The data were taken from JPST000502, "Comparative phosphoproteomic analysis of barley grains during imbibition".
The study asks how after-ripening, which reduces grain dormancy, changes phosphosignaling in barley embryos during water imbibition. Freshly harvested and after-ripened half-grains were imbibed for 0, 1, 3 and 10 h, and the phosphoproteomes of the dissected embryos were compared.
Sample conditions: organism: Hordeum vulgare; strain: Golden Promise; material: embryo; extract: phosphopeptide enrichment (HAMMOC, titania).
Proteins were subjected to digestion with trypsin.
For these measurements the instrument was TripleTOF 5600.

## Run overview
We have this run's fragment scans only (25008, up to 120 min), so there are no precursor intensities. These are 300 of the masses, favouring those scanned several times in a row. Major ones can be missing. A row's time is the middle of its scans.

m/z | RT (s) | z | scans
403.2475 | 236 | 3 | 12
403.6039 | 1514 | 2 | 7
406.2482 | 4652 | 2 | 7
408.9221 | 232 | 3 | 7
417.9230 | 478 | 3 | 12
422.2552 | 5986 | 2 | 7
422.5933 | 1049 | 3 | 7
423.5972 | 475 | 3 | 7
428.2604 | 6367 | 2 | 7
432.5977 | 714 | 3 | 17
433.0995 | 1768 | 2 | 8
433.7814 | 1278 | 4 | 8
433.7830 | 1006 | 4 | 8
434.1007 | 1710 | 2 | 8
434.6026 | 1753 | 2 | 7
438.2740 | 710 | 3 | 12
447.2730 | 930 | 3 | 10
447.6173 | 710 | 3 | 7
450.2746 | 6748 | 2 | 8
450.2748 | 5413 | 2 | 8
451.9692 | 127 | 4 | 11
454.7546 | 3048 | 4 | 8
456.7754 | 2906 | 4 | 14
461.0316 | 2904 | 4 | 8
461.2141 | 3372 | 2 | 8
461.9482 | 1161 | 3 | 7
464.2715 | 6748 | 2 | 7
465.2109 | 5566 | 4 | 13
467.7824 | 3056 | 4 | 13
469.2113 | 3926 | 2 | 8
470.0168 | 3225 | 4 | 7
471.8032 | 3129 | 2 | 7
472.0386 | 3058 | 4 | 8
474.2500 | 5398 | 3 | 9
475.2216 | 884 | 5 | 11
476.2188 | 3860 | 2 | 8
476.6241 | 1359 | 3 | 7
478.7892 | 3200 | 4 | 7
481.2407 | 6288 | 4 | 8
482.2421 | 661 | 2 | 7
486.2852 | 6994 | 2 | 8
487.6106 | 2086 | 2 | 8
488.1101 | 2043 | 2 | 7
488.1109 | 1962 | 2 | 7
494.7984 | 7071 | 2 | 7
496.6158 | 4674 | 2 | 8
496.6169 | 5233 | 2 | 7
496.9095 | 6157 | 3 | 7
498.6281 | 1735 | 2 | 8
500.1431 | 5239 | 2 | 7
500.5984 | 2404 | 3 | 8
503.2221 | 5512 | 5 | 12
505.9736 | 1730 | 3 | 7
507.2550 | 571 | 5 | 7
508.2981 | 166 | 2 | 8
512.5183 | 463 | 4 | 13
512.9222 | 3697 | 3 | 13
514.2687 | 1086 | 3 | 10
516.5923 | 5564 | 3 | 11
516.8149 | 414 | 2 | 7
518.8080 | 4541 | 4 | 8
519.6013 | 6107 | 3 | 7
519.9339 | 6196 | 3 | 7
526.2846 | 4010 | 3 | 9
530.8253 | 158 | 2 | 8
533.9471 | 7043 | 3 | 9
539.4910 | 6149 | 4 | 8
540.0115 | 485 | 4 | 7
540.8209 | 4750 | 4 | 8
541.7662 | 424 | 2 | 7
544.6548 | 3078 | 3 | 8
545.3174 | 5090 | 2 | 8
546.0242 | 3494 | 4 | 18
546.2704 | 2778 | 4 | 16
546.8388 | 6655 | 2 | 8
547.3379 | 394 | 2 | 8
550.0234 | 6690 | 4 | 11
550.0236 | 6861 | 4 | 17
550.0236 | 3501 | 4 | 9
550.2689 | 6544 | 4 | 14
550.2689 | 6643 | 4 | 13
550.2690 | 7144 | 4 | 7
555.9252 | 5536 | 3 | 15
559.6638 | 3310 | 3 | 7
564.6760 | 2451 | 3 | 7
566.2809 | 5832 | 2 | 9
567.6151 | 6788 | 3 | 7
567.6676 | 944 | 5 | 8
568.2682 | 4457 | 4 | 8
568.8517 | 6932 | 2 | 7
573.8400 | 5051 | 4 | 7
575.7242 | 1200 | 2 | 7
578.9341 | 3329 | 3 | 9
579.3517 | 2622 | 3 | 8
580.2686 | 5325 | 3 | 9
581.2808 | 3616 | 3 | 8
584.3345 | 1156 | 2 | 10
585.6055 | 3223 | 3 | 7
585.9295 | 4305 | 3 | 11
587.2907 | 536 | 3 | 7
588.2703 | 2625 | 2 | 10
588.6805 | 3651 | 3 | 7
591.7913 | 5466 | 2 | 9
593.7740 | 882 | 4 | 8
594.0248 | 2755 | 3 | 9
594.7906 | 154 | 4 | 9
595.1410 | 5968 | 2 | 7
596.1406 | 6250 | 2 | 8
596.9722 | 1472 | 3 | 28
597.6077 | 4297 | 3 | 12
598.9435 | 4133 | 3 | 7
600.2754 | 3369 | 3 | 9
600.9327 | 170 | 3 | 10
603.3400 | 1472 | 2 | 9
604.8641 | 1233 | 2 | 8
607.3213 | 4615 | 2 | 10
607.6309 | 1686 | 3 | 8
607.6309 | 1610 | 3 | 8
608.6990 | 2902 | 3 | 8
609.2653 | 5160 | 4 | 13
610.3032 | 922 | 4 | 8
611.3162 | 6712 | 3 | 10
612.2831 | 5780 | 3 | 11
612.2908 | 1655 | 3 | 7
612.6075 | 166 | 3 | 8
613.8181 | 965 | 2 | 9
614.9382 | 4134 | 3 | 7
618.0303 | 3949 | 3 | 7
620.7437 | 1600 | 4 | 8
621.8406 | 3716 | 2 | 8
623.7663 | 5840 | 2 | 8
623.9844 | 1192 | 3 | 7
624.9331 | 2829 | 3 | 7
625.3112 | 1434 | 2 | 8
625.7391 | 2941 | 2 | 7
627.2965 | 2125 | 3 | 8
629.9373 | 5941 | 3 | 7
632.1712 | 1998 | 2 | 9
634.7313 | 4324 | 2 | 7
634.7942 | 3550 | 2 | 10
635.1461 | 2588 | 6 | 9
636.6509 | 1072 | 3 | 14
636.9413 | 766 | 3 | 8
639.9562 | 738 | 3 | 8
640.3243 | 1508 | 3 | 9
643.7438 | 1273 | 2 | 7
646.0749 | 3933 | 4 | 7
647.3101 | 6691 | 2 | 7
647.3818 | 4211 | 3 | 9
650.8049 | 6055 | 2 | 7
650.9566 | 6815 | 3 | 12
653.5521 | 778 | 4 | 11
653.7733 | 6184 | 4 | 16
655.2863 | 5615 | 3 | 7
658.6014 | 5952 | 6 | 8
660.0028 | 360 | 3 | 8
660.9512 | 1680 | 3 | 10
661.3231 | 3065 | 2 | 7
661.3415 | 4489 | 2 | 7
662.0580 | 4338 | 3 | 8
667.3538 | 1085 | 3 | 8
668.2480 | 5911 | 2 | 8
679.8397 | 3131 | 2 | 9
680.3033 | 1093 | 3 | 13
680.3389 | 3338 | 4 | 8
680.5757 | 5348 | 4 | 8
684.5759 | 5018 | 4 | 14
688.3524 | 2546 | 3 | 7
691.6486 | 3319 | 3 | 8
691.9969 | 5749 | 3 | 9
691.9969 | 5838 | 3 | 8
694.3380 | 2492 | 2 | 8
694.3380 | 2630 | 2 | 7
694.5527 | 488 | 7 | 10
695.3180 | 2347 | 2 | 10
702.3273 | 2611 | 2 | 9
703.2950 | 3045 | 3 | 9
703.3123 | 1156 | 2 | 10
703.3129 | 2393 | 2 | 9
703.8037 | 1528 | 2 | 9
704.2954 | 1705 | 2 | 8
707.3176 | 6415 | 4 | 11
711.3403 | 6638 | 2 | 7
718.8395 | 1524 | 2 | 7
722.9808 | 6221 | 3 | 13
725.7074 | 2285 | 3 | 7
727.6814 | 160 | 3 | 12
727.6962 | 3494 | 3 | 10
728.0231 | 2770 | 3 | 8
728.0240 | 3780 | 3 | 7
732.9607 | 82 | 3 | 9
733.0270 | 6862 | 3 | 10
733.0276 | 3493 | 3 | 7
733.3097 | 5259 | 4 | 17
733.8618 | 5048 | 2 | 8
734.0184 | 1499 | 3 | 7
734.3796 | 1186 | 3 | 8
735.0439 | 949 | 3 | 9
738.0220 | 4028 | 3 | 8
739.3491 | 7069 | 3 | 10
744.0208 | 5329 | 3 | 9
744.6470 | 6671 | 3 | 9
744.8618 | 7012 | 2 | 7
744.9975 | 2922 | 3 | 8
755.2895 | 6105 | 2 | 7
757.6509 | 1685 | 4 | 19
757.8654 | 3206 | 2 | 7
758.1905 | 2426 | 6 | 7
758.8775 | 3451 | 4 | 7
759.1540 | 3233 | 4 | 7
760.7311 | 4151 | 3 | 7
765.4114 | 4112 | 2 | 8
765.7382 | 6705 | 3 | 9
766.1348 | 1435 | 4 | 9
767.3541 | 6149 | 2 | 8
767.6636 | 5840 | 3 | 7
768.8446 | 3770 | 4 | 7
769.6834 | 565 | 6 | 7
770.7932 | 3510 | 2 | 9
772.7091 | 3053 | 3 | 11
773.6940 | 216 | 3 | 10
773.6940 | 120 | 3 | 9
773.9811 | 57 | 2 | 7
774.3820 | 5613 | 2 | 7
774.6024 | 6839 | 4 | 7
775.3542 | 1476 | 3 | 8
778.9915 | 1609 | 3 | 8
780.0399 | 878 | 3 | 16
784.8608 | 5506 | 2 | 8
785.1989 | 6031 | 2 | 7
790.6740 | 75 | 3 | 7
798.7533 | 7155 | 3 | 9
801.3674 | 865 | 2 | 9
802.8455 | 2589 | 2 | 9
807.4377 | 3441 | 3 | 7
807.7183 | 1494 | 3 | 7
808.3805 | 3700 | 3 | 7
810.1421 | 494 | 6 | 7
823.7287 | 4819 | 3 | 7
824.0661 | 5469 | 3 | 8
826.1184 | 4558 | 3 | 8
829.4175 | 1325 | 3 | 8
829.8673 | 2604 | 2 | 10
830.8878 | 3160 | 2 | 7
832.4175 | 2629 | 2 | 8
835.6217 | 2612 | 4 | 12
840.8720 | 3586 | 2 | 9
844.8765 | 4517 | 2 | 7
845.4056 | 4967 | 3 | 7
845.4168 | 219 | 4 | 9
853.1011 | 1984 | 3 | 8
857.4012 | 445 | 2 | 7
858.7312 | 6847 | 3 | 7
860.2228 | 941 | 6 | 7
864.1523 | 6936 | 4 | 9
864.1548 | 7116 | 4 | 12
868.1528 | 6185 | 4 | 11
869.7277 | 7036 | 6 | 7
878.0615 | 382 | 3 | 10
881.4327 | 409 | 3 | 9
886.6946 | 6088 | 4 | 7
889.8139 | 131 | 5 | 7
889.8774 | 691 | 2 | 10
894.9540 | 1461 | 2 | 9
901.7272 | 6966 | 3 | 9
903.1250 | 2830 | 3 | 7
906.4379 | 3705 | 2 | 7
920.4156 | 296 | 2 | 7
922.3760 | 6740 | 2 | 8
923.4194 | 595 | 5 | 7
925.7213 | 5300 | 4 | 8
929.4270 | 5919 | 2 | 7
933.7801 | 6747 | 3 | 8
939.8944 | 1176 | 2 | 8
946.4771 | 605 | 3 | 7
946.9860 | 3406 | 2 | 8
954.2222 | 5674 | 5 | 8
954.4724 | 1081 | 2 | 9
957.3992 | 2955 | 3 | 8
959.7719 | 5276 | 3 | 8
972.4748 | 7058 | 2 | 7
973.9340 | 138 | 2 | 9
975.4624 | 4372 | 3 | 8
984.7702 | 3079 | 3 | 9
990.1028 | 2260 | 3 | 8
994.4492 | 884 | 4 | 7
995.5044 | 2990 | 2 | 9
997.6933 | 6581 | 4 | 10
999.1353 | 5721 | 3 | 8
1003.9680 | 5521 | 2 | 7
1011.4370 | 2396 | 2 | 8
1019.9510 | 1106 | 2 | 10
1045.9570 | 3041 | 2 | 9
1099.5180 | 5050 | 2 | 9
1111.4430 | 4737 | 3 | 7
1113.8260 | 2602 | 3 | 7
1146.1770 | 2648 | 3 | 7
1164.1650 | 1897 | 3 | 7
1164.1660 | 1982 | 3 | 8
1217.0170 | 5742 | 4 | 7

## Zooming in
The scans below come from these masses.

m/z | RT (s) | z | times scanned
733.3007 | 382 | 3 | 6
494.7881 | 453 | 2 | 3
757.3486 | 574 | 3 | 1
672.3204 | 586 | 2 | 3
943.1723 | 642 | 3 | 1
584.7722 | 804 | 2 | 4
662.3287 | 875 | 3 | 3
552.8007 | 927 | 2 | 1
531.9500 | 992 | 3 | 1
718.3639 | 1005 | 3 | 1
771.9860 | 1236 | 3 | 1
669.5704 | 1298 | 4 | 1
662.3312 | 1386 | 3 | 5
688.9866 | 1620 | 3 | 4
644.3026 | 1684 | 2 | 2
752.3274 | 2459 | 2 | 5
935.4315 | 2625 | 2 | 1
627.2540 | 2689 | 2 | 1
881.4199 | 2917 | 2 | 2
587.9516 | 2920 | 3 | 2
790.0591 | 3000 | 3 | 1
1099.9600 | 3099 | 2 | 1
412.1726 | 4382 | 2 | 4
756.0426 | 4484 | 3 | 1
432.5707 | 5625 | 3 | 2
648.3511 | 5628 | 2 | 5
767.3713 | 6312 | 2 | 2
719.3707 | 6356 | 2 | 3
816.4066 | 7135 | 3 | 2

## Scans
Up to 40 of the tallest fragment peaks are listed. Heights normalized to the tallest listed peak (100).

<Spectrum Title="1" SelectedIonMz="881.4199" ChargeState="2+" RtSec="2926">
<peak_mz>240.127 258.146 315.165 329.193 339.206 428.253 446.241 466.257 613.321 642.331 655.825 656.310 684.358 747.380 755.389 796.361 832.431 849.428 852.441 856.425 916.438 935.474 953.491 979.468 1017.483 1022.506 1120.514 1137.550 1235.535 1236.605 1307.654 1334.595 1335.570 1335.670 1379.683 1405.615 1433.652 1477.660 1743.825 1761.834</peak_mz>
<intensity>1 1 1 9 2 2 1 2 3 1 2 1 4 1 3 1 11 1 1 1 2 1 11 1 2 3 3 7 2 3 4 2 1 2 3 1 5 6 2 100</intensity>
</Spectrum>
Best match: GLSVAVDS[+79.9663]PTAAFHPGR
Estimated probability: 0.98
Peak identities:
mz,ion
329.19,y3
466.26,y4
613.32,y5
684.36,y6
755.39,y7
953.49,y9
1120.51,y10
1235.54,y11
1334.60,y12
1405.62,y13
796.36,y15^2
258.15,b3
428.25,b5
1433.65,b14
935.47,y9-H2O
1022.51,y10-H3PO4
1137.55,y11-H3PO4
1236.61,y12-H3PO4
1307.65,y13-H3PO4
747.38,y15-H3PO4^2
339.21,b4-H2O
1335.67,b14-H3PO4
832.43,precursor-H3PO4^2
1761.83,precursor

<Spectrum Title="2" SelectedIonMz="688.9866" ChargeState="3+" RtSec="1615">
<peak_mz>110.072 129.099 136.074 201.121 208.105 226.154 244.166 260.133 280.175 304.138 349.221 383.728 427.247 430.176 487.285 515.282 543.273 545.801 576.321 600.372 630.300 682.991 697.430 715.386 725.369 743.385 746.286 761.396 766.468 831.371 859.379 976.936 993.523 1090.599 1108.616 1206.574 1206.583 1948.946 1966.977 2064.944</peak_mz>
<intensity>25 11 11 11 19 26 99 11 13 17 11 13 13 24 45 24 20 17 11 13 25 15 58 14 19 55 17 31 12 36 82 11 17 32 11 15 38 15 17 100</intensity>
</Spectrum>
Best match: LSSS[+79.9663]PHGIPTGSS[+79.9663]PIGSVPK
Estimated probability: 0.65
Competing matches: LSS[+79.9663]SPHGIPTGSS[+79.9663]PIGSVPK, probability 0.15; other, probability 0.20
These differ only in where the modification sits.
Peak identities for the leading candidate:
mz,ion
244.17,y2
487.29,y5
600.37,y6
697.43,y7
349.22,y7^2
1206.57,y12
201.12,b2
746.29,b7
859.38,b8
226.15,y2-H2O
383.73,y8-H3PO4^2
427.25,y9-H3PO4^2
1108.62,y12-H3PO4
761.40,b8-H3PO4
831.37,a8
682.99,precursor-H2O^3
2064.94,precursor
110.07,immonium H

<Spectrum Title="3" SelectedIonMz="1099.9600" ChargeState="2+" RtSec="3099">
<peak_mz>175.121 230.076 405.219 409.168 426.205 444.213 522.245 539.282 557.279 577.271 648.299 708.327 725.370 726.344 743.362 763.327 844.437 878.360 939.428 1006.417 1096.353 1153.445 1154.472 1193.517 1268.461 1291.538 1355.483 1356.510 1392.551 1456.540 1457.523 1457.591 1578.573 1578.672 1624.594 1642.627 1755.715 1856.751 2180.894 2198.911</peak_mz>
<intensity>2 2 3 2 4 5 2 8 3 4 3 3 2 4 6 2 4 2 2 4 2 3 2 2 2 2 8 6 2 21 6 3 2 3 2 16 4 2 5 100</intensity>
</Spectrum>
Best match: DNLTLWTSDM[+15.9949]QDDAGDETR
Estimated probability: 0.99
Peak identities:
mz,ion
175.12,y1
648.30,y6
763.33,y7
878.36,y8
1006.42,y9
1153.45,y10
1268.46,y11
1355.48,y12
1456.54,y13
1642.63,y14
1755.72,y15
1856.75,y16
230.08,b2
444.21,b4
743.36,b6
1193.52,b10
1392.55,y13-CH4SO
1624.59,y14-H2O
426.21,b4-H2O
539.28,b5-H2O
725.37,b6-H2O
726.34,b6-NH3
2198.91,precursor

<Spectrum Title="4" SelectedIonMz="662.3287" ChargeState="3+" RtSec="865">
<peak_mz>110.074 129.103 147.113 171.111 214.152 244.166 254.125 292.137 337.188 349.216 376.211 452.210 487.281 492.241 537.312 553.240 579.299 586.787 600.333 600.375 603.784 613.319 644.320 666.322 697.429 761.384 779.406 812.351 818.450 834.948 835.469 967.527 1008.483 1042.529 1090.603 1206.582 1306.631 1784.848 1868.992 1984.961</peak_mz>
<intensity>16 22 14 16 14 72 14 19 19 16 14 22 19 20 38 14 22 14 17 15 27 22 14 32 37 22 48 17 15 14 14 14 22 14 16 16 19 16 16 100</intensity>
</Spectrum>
Best match: LSSSPHGIPTGSS[+79.9663]PIGSVPK
Estimated probability: 0.65
Competing matches: LSSSPHGIPTGS[+79.9663]SPIGSVPK, probability 0.20
These differ only in where the modification sits.
Peak identities for the leading candidate:
mz,ion
147.11,y1
244.17,y2
487.28,y5
600.38,y6
697.43,y7
349.22,y7^2
1008.48,y10
1206.58,y12
603.78,y12^2
1784.85,y18
666.32,b7
779.41,b8
129.10,y1-H2O
761.38,b8-H2O
644.32,b14-H3PO4^2
110.07,immonium H

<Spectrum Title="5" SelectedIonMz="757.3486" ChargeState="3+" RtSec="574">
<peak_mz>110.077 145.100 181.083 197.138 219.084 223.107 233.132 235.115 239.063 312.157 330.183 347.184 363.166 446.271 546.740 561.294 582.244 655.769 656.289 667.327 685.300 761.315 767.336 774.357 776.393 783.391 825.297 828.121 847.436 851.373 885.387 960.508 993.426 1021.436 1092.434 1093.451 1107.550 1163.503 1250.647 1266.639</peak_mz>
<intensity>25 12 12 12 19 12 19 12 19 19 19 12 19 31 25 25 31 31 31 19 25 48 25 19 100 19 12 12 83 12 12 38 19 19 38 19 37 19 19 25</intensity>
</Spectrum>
Best match: ADRDESSPYAAM[+15.9949]LASQDVATR
Estimated probability: 0.90
Peak identities:
mz,ion
446.27,y4
561.29,y5
776.39,y7
847.44,y8
960.51,y9
1107.55,y10
761.32,b7
1021.44,b9
546.74,b10^2
1163.50,b11
582.24,b11^2
655.77,b12^2
330.18,y3-NH3
993.43,a9

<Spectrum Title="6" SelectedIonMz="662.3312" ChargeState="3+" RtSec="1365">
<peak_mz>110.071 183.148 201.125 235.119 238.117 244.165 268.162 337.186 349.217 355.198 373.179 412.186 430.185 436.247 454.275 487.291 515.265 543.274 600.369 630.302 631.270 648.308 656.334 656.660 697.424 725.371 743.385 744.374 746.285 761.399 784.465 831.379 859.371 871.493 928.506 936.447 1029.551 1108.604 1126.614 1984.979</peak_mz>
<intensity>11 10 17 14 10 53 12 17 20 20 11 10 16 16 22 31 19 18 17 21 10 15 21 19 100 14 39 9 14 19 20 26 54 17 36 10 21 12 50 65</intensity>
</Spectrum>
Best match: LSSS[+79.9663]PHGIPTGSSPIGSVPK
Estimated probability: 0.80
Competing matches: LSS[+79.9663]SPHGIPTGSSPIGSVPK, probability 0.15
These differ only in where the modification sits.
Peak identities for the leading candidate:
mz,ion
244.17,y2
487.29,y5
600.37,y6
697.42,y7
349.22,y7^2
784.47,y8
871.49,y9
436.25,y9^2
928.51,y10
1029.55,y11
1126.61,y12
936.45,y19^2
201.13,b2
746.29,b7
859.37,b8
430.19,b8^2
1108.60,y12-H2O
648.31,b7-H3PO4
761.40,b8-H3PO4
831.38,a8
656.33,precursor-H2O^3
656.66,precursor-NH3^3
1984.98,precursor
235.12,internal PH
355.20,internal SPIG
110.07,immonium H

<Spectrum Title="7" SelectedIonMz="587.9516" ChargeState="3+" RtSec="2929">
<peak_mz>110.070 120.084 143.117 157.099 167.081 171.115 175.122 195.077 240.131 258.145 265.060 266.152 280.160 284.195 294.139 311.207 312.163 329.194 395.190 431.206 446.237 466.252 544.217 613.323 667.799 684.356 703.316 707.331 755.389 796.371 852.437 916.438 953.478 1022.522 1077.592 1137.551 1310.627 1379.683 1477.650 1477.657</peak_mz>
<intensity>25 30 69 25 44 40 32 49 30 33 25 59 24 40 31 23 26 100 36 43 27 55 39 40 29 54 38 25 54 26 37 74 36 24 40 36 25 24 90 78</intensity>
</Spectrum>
The same neutral mass as scan 1, in a different charge state and at about the same time. Recurring here: that scan's b3, y3, y4, y5, y6, y7, y9 and y15^2.
Best match: GLSVAVDS[+79.9663]PTAAFHPGR
Estimated probability: 0.90
Competing matches: GLSVAVDSPT[+79.9663]AAFHPGR, probability 0.05
These differ only in where the modification sits.
Peak identities for the leading candidate:
mz,ion
175.12,y1
329.19,y3
466.25,y4
613.32,y5
684.36,y6
755.39,y7
953.48,y9
667.80,y12^2
703.32,y13^2
796.37,y15^2
171.12,b2
258.15,b3
312.16,y3-NH3
1022.52,y10-H3PO4
1137.55,y11-H3PO4
240.13,b3-H2O
143.12,a2
265.06,internal S[+79.9663]P
110.07,immonium H
120.08,immonium F

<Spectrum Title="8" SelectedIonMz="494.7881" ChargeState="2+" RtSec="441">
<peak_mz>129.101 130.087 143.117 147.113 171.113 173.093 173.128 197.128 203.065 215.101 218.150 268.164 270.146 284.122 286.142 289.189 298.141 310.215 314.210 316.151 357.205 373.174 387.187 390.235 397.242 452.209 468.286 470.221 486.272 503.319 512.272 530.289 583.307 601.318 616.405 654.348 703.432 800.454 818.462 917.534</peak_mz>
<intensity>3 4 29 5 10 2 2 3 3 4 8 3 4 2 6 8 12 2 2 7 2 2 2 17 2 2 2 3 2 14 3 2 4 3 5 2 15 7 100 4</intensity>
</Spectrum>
Best match: AVDSLLTAAK
Estimated probability: 0.99
Peak identities:
mz,ion
147.11,y1
218.15,y2
289.19,y3
390.24,y4
503.32,y5
616.41,y6
703.43,y7
818.46,y8
917.53,y9
171.11,b2
286.14,b3
373.17,b4
129.10,y1-H2O
130.09,y1-NH3
800.45,y8-H2O
143.12,a2
486.27,precursor-NH3^2
173.09,internal TA
203.07,internal DS
215.10,internal VD
298.14,internal DSL-H2O
314.21,internal SLL
316.15,internal DSL

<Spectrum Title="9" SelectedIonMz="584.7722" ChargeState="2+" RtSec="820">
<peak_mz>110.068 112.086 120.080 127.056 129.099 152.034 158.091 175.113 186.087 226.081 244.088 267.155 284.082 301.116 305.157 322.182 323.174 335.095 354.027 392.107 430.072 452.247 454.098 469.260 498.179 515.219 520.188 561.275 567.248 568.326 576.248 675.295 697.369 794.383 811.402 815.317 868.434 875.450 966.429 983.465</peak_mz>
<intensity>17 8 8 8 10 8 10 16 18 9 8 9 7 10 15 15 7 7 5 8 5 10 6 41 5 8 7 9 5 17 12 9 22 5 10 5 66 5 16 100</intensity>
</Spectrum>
Best match: GQDGNEVFFR
Estimated probability: 0.99
Peak identities:
mz,ion
322.18,y2
469.26,y3
568.33,y4
697.37,y5
811.40,y6
868.43,y7
983.47,y8
186.09,b2
301.12,b3
305.16,y2-NH3
794.38,y6-NH3
966.43,y8-NH3
284.08,b3-NH3
158.09,a2
120.08,immonium F

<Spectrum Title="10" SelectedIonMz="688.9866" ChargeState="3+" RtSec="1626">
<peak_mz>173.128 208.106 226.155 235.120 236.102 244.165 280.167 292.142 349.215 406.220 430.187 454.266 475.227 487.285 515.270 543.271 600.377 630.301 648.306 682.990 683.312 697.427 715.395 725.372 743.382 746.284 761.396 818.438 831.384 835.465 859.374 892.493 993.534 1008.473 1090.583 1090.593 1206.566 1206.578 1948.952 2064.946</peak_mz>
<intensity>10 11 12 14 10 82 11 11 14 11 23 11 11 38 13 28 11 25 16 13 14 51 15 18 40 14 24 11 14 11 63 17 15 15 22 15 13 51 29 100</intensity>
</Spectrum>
Best match: LSSS[+79.9663]PHGIPTGSS[+79.9663]PIGSVPK
Estimated probability: 0.40
Competing matches: LS[+79.9663]SSPHGIPTGSS[+79.9663]PIGSVPK, probability 0.15; LSS[+79.9663]SPHGIPTGSS[+79.9663]PIGSVPK, probability 0.10; LSSS[+79.9663]PHGIPTGS[+79.9663]SPIGSVPK, probability 0.10; other, probability 0.25
These differ only in where the modification sits.
Peak identities for the leading candidate:
mz,ion
244.17,y2
487.29,y5
600.38,y6
697.43,y7
349.22,y7^2
1008.47,y10
1206.58,y12
746.28,b7
859.37,b8
430.19,b8^2
226.16,y2-H2O
648.31,b7-H3PO4
761.40,b8-H3PO4
173.13,a2
683.31,precursor-NH3^3
2064.95,precursor
235.12,internal PH
292.14,internal PHG
454.27,internal PIGSV

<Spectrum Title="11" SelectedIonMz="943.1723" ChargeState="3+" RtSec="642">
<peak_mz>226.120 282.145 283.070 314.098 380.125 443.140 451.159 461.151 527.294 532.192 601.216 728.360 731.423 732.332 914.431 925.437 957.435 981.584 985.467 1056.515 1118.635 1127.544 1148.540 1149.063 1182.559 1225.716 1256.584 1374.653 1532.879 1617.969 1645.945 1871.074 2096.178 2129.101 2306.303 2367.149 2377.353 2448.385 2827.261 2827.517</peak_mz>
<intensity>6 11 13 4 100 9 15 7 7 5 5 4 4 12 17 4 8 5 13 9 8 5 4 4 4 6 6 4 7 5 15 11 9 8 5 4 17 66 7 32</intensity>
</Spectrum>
Best match: RLSAAQLLQHPFVALPQPQPLAAPPS[+79.9663]
Estimated probability: 0.90
Peak identities:
mz,ion
283.07,y2
380.13,y3
451.16,y4
732.33,y7
957.44,y9
1182.56,y11
981.58,b9
1118.64,b10
731.42,b13^2
1532.88,b14
1645.95,b15
1871.07,b17
2096.18,b19
2306.30,b21
2377.35,b22
2448.39,b23
282.15,y3-H3PO4
1617.97,a15
2827.52,precursor
226.12,internal PQ

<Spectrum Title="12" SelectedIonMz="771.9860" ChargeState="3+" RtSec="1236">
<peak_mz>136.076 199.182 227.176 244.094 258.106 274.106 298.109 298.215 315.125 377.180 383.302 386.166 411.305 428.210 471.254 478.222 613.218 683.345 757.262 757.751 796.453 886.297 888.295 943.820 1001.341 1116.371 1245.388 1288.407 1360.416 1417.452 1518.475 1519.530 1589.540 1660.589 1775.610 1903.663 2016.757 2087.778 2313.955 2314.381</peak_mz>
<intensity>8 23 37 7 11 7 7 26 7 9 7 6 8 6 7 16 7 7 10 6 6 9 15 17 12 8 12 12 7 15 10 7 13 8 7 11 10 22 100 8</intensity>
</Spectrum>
Best match: LLALQDAATGDEDDC[+305.0682]TSDR
Estimated probability: 0.90
Peak identities:
mz,ion
377.18,y3
478.22,y4
886.30,y5
1001.34,y6
1116.37,y7
1245.39,y8
1360.42,y9
1417.45,y10
1518.48,y11
1589.54,y12
1660.59,y13
1775.61,y14
888.30,y14^2
1903.66,y15
2016.76,y16
2087.78,y17
227.18,b2
298.22,b3
796.45,b8
943.82,y15-NH3^2
199.18,a2
2313.96,precursor
244.09,internal QD
274.11,internal TGD
386.17,internal QDAA

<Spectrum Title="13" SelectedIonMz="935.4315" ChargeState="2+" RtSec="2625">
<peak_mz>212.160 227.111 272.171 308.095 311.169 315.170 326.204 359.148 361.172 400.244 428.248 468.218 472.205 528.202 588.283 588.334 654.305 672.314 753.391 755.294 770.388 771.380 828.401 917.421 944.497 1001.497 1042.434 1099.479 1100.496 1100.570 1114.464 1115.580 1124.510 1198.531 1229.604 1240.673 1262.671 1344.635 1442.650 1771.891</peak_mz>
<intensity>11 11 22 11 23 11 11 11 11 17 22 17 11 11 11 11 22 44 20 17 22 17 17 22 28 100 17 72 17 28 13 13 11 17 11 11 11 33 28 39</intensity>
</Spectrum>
Best match: VSAGIDEVGSSIS[+79.9663]GVAGER
Estimated probability: 0.80
Competing matches: VSAGIDEVGSS[+79.9663]ISGVAGER, probability 0.05
These differ only in where the modification sits.
Peak identities for the leading candidate:
mz,ion
755.29,y7
1042.43,y10
1099.48,y11
1198.53,y12
315.17,b4
428.25,b5
672.31,b7
771.38,b8
828.40,b9
944.50,y10-H3PO4
1001.50,y11-H3PO4
1100.57,y12-H3PO4
1229.60,y13-H3PO4
1344.64,y14-H3PO4
654.31,b7-H2O
753.39,b8-H2O

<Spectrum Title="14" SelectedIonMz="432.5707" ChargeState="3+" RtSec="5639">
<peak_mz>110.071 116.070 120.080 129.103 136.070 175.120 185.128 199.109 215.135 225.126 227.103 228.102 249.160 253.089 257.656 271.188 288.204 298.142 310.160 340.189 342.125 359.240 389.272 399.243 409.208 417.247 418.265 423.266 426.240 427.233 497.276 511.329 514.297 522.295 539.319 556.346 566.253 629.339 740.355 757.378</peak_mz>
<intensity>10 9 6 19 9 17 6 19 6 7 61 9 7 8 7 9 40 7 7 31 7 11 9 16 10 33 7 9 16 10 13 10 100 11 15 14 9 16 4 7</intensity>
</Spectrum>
Best match: KAPELQDPEIR
Estimated probability: 0.99
Peak identities:
mz,ion
175.12,y1
288.20,y2
417.25,y3
514.30,y4
257.66,y4^2
757.38,y6
426.24,b4
539.32,b5
399.24,y3-H2O
497.28,y4-NH3
740.36,y6-NH3
409.21,b4-NH3
522.30,b5-NH3
511.33,a5
199.11,internal PE-CO
227.10,internal PE
298.14,internal APE
340.19,internal PEL

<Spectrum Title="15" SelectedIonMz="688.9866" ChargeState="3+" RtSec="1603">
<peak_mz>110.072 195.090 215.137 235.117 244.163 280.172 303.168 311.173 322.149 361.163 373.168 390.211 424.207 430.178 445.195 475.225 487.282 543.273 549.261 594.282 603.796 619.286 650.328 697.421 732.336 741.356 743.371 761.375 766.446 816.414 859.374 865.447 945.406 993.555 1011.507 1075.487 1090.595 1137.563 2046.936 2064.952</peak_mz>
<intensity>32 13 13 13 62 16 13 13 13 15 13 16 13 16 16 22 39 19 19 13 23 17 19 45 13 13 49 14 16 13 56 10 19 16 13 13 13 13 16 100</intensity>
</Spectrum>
Best match: LSSS[+79.9663]PHGIPTGSS[+79.9663]PIGSVPK
Estimated probability: 0.50
Competing matches: LS[+79.9663]SSPHGIPTGSS[+79.9663]PIGSVPK, probability 0.15; LSS[+79.9663]SPHGIPTGSS[+79.9663]PIGSVPK, probability 0.15; other, probability 0.20
These differ only in where the modification sits.
Peak identities for the leading candidate:
mz,ion
244.16,y2
487.28,y5
697.42,y7
603.80,y12^2
859.37,b8
430.18,b8^2
766.45,y8-H3PO4
424.21,y8-NH3^2
110.07,immonium H

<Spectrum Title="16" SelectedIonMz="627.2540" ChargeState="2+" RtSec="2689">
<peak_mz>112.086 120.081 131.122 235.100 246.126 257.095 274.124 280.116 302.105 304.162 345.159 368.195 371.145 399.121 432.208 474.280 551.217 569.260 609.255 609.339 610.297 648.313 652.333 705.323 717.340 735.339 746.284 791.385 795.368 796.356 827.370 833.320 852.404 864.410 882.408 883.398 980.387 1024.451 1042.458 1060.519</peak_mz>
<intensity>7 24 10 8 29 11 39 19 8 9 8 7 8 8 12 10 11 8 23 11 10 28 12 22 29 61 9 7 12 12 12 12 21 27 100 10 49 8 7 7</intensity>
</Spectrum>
Best match: LC[+57.0215]FSS[+79.9663]FQER
Estimated probability: 0.99
Peak identities:
mz,ion
304.16,y2
746.28,y5
833.32,y6
980.39,y7
274.12,b2
648.31,y5-H3PO4
735.34,y6-H3PO4
882.41,y7-H3PO4
246.13,a2
112.09,immonium R-NH3
120.08,immonium F

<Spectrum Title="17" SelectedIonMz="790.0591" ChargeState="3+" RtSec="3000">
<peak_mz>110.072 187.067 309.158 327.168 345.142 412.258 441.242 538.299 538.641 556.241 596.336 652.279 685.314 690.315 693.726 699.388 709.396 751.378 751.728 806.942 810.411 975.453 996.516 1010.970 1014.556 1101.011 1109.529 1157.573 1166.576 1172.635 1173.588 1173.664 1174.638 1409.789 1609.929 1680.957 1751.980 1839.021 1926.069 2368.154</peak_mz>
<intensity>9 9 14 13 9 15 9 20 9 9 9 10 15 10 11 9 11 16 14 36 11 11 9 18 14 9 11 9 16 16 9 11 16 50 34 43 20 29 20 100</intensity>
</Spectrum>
Best match: S[+79.9663]SSTSSAASLPGAVAGVGGISNVRR
Estimated probability: 0.35
Competing matches: SS[+79.9663]STSSAASLPGAVAGVGGISNVRR, probability 0.15; SSS[+79.9663]TSSAASLPGAVAGVGGISNVRR, probability 0.15; SSSTS[+79.9663]SAASLPGAVAGVGGISNVRR, probability 0.10; other, probability 0.25
These differ only in where the modification sits.
Peak identities for the leading candidate:
mz,ion
1409.79,y15
1609.93,y17
1680.96,y18
1751.98,y19
1839.02,y20
1926.07,y21
345.14,b4-H3PO4
2368.15,precursor

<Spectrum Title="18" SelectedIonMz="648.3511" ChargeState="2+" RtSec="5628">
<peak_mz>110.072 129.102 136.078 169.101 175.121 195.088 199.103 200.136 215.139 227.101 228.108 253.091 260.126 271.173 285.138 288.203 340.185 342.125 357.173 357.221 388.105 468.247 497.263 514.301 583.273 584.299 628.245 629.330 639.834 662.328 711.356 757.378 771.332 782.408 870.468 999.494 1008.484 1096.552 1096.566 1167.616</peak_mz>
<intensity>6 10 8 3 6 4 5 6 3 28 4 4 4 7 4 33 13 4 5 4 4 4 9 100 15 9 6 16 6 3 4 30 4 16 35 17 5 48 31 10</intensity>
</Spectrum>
Same neutral mass as scan 14, in a different charge state and at about the same time. Recurring here: scan 14's y1, y2, y4 and y6.
Best match: KAPELQDPEIR
Estimated probability: 0.99
Peak identities:
mz,ion
175.12,y1
288.20,y2
514.30,y4
629.33,y5
757.38,y6
870.47,y7
999.49,y8
1096.57,y9
1167.62,y10
584.30,y10^2
200.14,b2
782.41,b7
1008.48,b9
271.17,y2-NH3
497.26,y4-NH3
639.83,precursor-NH3^2
227.10,internal PE
340.19,internal PEL
468.25,internal PELQ
583.27,internal PELQD

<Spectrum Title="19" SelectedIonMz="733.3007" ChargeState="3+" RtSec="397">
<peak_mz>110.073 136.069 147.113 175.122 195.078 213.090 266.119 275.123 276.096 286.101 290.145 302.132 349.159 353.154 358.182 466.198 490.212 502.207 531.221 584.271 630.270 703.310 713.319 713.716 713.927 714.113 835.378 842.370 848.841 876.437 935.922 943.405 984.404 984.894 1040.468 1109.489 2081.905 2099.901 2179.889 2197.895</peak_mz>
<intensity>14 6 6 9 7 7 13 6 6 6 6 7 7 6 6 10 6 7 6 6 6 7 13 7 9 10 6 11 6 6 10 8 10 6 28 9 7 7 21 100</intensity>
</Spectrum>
Best match: ETAEAGHASHS[+79.9663]PTEEFFDR
Estimated probability: 0.95
Competing matches: ETAEAGHAS[+79.9663]HSPTEEFFDR, probability 0.05
These differ only in where the modification sits.
Peak identities for the leading candidate:
mz,ion
175.12,y1
290.15,y2
713.32,y5
842.37,y6
943.41,y7
1040.47,y8
848.84,y14^2
984.40,y17^2
302.13,b3
502.21,b5
1109.49,y9-H3PO4
835.38,y15-H3PO4^2
213.09,b2-H2O
353.15,internal GHAS
110.07,immonium H

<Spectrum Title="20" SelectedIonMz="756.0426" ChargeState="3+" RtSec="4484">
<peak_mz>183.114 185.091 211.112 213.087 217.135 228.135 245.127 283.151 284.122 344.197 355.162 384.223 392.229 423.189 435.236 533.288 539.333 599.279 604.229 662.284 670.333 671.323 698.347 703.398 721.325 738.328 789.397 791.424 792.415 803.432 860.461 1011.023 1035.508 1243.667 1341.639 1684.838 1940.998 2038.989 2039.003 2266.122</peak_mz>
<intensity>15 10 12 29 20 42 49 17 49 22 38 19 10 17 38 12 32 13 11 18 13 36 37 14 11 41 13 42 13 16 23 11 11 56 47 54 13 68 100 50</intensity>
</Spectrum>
Best match: LNPDAAPFVPASKS[+79.9663]PFAESLK
Estimated probability: 0.80
Competing matches: LNPDAAPFVPAS[+79.9663]KSPFAESLK, probability 0.05; other, probability 0.15
These differ only in where the modification sits.
Peak identities for the leading candidate:
mz,ion
791.42,y7
1341.64,y12
671.32,y12^2
1684.84,y15
2038.99,y19
228.14,b2
860.46,y8-H3PO4
1243.67,y12-H3PO4
1941.00,y19-H3PO4
423.19,b4-NH3
2266.12,precursor
284.12,internal PDA
344.20,internal PFV
355.16,internal PDAA
384.22,internal PASK
599.28,internal PDAAPF

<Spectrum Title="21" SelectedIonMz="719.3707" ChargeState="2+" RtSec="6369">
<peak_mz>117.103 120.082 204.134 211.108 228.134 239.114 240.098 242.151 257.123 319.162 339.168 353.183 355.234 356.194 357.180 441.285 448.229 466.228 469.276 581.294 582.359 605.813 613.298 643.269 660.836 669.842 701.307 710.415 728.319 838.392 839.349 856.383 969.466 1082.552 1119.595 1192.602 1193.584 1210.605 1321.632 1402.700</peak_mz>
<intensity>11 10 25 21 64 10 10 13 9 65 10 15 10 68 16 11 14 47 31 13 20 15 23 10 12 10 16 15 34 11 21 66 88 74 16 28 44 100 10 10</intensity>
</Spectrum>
Best match: VQQLLQDFFDGK
Estimated probability: 0.99
Peak identities:
mz,ion
204.13,y2
319.16,y3
466.23,y4
613.30,y5
728.32,y6
856.38,y7
969.47,y8
1082.55,y9
1210.61,y10
605.81,y10^2
669.84,y11^2
228.13,b2
356.19,b3
469.28,b4
582.36,b5
710.42,b6
1119.60,b9
839.35,y7-NH3
1192.60,y10-H2O
1193.58,y10-NH3
1321.63,y11-NH3
660.84,y11-H2O^2
211.11,b2-NH3
339.17,b3-NH3
441.29,a4
242.15,internal QL
257.12,internal QQ
355.23,internal QLL
120.08,immonium F

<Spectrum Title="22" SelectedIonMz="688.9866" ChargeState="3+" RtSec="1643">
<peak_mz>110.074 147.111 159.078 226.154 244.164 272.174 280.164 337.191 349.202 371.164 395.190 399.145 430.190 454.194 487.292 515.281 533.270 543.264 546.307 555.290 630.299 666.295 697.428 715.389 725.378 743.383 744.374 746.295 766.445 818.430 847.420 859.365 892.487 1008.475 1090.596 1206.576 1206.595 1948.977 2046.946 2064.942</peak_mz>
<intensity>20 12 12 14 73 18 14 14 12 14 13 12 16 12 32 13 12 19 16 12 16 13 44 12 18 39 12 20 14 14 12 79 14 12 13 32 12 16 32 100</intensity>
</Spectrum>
Best match: LSSS[+79.9663]PHGIPTGSS[+79.9663]PIGSVPK
Estimated probability: 0.50
Competing matches: LS[+79.9663]SSPHGIPTGSS[+79.9663]PIGSVPK, probability 0.20; LSS[+79.9663]SPHGIPTGSS[+79.9663]PIGSVPK, probability 0.15; other, probability 0.15
These differ only in where the modification sits.
Peak identities for the leading candidate:
mz,ion
147.11,y1
244.16,y2
487.29,y5
697.43,y7
1008.48,y10
1206.58,y12
746.30,b7
859.37,b8
430.19,b8^2
226.15,y2-H2O
766.45,y8-H3PO4
2064.94,precursor
110.07,immonium H

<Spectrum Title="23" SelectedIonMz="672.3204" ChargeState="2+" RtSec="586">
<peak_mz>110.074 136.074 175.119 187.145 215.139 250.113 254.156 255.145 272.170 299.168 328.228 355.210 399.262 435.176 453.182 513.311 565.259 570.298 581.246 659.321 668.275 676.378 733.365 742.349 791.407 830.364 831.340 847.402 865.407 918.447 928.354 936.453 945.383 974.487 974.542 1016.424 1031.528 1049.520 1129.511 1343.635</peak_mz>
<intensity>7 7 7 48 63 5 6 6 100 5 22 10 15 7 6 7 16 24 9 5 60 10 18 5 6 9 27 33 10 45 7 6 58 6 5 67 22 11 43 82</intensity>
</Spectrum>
Best match: TLLANYSQT[+79.9663]PR
Estimated probability: 0.99
Peak identities:
mz,ion
175.12,y1
272.17,y2
453.18,y3
581.25,y4
668.28,y5
831.34,y6
945.38,y7
1016.42,y8
1129.51,y9
565.26,y9^2
215.14,b2
328.23,b3
399.26,b4
513.31,b5
676.38,b6
255.15,y2-NH3
355.21,y3-H3PO4
435.18,y3-H2O
570.30,y5-H3PO4
733.37,y6-H3PO4
847.40,y7-H3PO4
928.35,y7-NH3
918.45,y8-H3PO4
1031.53,y9-H3PO4
974.49,b9-H3PO4
187.15,a2
1343.64,precursor
136.07,immonium Y

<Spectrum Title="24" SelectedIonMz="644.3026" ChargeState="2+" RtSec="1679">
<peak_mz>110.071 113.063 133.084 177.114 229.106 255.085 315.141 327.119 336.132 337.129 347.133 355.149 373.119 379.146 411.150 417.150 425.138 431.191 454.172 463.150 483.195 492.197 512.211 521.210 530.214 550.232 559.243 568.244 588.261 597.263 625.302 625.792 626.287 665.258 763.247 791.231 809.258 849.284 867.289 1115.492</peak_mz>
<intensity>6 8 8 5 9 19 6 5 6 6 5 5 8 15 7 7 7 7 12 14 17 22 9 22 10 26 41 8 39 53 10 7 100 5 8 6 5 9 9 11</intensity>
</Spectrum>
Best match: none found

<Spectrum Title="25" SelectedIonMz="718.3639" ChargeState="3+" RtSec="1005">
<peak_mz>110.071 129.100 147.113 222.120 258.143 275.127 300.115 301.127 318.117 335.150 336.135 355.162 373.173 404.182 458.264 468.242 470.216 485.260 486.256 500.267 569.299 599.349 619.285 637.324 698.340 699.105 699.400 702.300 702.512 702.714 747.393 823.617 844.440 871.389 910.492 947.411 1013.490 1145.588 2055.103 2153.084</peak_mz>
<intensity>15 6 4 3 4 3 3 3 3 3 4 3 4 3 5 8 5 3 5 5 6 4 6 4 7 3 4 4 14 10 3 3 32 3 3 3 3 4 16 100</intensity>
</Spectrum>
Best match: KQDITIT[+79.9663]GASTLPKDEVEK
Estimated probability: 0.80
Competing matches: other, probability 0.20
Peak identities:
mz,ion
147.11,y1
619.29,y5
747.39,y6
844.44,y7
1145.59,y10
637.32,y12^2
485.26,b4
699.40,b6
129.10,y1-H2O
258.14,y2-H2O
486.26,y4-H2O
355.16,b3-NH3
468.24,b4-NH3
569.30,b5-NH3
910.49,b9-H3PO4

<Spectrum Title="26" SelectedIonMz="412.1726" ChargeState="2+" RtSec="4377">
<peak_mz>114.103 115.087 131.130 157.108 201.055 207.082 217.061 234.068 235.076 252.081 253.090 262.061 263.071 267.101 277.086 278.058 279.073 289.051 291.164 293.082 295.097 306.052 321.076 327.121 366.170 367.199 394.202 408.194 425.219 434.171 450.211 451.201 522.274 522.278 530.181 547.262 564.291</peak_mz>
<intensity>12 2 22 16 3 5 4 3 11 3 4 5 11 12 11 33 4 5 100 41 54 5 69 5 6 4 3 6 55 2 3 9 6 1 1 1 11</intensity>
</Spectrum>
Best match: unidentified

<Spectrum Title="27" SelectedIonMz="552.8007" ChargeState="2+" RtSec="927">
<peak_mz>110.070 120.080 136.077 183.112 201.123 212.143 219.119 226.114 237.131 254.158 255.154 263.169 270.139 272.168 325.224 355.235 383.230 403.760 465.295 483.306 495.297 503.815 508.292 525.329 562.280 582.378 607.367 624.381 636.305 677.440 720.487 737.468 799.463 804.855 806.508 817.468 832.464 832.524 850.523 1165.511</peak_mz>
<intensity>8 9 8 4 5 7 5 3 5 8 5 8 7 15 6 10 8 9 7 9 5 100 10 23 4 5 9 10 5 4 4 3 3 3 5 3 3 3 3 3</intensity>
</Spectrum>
Best match: SLS[+79.9663]LVPRPR
Estimated probability: 0.98
Peak identities:
mz,ion
272.17,y2
525.33,y4
263.17,y4^2
737.47,y6
201.12,b2
508.29,y4-NH3
607.37,y5-NH3
806.51,y7-H3PO4
403.76,y7-H3PO4^2
183.11,b2-H2O
270.14,b3-H3PO4
383.23,b4-H3PO4
503.82,precursor-H3PO4^2

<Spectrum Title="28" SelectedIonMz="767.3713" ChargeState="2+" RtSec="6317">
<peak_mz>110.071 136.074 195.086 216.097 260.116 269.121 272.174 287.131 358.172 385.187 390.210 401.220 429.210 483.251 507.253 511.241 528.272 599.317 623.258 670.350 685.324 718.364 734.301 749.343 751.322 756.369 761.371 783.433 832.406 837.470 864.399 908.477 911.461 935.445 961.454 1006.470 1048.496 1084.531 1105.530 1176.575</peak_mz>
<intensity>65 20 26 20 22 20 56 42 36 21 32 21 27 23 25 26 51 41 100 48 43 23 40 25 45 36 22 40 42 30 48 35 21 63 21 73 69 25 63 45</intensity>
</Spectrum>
Best match: SQAAAVAAIQPSS[+79.9663]PR
Estimated probability: 0.90
Competing matches: SQAAAVAAIQPS[+79.9663]SPR, probability 0.10
These differ only in where the modification sits.
Peak identities for the leading candidate:
mz,ion
272.17,y2
623.26,y5
751.32,y6
864.40,y7
935.45,y8
1006.47,y9
1105.53,y10
1176.58,y11
216.10,b2
287.13,b3
358.17,b4
429.21,b5
528.27,b6
599.32,b7
670.35,b8
783.43,b9
734.30,y6-NH3
837.47,y8-H3PO4
908.48,y9-H3PO4
269.12,b3-H2O
511.24,b6-NH3

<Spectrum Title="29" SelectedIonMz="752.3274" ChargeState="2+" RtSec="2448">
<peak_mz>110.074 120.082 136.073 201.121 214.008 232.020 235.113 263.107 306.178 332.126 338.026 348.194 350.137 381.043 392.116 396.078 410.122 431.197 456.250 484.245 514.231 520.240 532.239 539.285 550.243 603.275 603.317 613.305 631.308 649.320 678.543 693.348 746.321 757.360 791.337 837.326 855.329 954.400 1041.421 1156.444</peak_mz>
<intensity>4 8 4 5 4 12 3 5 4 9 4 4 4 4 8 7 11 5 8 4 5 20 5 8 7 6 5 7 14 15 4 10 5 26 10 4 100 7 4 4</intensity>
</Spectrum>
Best match: SLFDSVPGT[+79.9663]PM[+15.9949]EK
Estimated probability: 0.99
Peak identities:
mz,ion
520.24,y4
855.33,y7
954.40,y8
1041.42,y9
1156.44,y10
201.12,b2
348.19,b3
550.24,b5
649.32,b6
603.28,y5-H3PO4
757.36,y7-H3PO4
837.33,y7-H2O
532.24,b5-H2O
631.31,b6-H2O
120.08,immonium F

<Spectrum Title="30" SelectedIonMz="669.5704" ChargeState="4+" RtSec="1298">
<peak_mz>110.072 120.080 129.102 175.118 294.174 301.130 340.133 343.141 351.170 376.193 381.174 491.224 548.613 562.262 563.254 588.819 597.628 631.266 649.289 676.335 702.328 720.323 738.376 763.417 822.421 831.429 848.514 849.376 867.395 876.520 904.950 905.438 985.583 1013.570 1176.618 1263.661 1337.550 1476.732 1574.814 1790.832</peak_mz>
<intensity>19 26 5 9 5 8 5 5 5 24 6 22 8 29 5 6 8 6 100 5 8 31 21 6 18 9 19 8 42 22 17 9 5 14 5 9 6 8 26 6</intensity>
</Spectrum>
Best match: HRGPITTIHYSPDVSM[+15.9949]FASADSNR
Estimated probability: 0.99
Peak identities:
mz,ion
175.12,y1
376.19,y3
491.22,y4
562.26,y5
649.29,y6
720.32,y7
867.40,y8
763.42,b7
876.52,b8
1013.57,b9
1176.62,b10
588.82,b10^2
1263.66,b11
738.38,b13^2
1574.81,b14
831.43,b15^2
904.95,b16^2
676.34,b18^3
702.33,y7-H2O
849.38,y8-H2O
822.42,b15-H2O^2
1790.83,b16-H2O
848.51,a8
301.13,internal HY
110.07,immonium H
120.08,immonium F

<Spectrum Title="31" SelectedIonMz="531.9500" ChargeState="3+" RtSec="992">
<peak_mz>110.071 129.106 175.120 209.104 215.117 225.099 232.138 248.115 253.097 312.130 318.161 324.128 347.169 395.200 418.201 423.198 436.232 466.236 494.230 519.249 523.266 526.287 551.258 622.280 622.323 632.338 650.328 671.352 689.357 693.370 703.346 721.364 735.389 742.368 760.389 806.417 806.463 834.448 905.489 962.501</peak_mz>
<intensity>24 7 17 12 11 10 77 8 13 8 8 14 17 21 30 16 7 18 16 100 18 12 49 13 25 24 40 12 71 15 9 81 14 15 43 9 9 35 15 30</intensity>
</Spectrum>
Best match: VADHAGVALAGLTADGR
Estimated probability: 0.99
Peak identities:
mz,ion
175.12,y1
232.14,y2
347.17,y3
418.20,y4
519.25,y5
632.34,y6
689.36,y7
760.39,y8
423.20,b4
494.23,b5
551.26,b6
650.33,b7
721.36,b8
834.45,b9
905.49,b10
962.50,b11
215.12,y2-NH3
671.35,y7-H2O
703.35,b8-H2O
523.27,a6
693.37,a8
209.10,internal HA
324.13,internal ADH
110.07,immonium H

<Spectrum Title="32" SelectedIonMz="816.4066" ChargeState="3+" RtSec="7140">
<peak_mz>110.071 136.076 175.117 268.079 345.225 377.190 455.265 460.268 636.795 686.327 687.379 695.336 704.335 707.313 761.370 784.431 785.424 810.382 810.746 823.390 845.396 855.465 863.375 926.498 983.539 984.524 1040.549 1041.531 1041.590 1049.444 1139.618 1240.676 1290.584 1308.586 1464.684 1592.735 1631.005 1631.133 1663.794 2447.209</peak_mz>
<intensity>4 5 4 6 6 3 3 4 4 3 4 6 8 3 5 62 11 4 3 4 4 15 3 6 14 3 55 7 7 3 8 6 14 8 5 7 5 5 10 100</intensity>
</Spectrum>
Best match: RKTS[+79.9663]PGSSPASATVGGAAPGGLDAVR
Estimated probability: 0.60
Competing matches: RKTSPGSS[+79.9663]PASATVGGAAPGGLDAVR, probability 0.15; RKT[+79.9663]SPGSSPASATVGGAAPGGLDAVR, probability 0.10; other, probability 0.15
These differ only in where the modification sits.
Peak identities for the leading candidate:
mz,ion
175.12,y1
345.23,y3
687.38,y7
784.43,y8
855.47,y9
926.50,y10
983.54,y11
1040.55,y12
1139.62,y13
1240.68,y14
707.31,b6
1308.59,b13
704.34,b14^2
1464.68,b15
761.37,b16^2
1592.74,b17
1663.79,b18
455.27,b4-H3PO4
863.38,b8-H2O
1290.58,b13-H2O
695.34,b14-H2O^2
823.39,b18-H2O^2
810.75,precursor-NH3^3
2447.21,precursor

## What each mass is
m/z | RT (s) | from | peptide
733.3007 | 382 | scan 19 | ETAEAGHASHS[+79.9663]PTEEFFDR (site uncertain)
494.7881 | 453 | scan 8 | AVDSLLTAAK
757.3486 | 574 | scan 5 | ADRDESSPYAAM[+15.9949]LASQDVATR
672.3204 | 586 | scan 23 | TLLANYSQT[+79.9663]PR
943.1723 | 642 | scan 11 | RLSAAQLLQHPFVALPQPQPLAAPPS[+79.9663]
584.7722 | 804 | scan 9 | GQDGNEVFFR
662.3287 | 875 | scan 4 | LSSSPHGIPTGSS[+79.9663]PIGSVPK (site uncertain)
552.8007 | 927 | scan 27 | SLS[+79.9663]LVPRPR
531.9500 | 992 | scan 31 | VADHAGVALAGLTADGR
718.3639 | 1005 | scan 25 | KQDITIT[+79.9663]GASTLPKDEVEK (uncertain)
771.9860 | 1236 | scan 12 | LLALQDAATGDEDDC[+305.0682]TSDR
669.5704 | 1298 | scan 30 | HRGPITTIHYSPDVSM[+15.9949]FASADSNR
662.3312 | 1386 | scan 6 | LSSS[+79.9663]PHGIPTGSSPIGSVPK (site uncertain)
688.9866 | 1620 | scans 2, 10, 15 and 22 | LSSS[+79.9663]PHGIPTGSS[+79.9663]PIGSVPK (uncertain)
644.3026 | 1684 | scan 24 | unknown
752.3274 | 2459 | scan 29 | SLFDSVPGT[+79.9663]PM[+15.9949]EK
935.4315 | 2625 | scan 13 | VSAGIDEVGSSIS[+79.9663]GVAGER (site uncertain)
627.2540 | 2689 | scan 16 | LC[+57.0215]FSS[+79.9663]FQER
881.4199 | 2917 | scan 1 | GLSVAVDS[+79.9663]PTAAFHPGR
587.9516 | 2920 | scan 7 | GLSVAVDS[+79.9663]PTAAFHPGR (site uncertain)
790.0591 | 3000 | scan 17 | S[+79.9663]SSTSSAASLPGAVAGVGGISNVRR (only a guess)
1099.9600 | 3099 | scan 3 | DNLTLWTSDM[+15.9949]QDDAGDETR
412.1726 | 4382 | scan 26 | unknown
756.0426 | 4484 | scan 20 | LNPDAAPFVPASKS[+79.9663]PFAESLK (site uncertain)
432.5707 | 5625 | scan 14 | KAPELQDPEIR
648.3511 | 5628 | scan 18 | KAPELQDPEIR
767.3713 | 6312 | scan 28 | SQAAAVAAIQPSS[+79.9663]PR (site uncertain)
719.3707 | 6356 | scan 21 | VQQLLQDFFDGK
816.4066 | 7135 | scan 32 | RKTS[+79.9663]PGSSPASATVGGAAPGGLDAVR (site uncertain)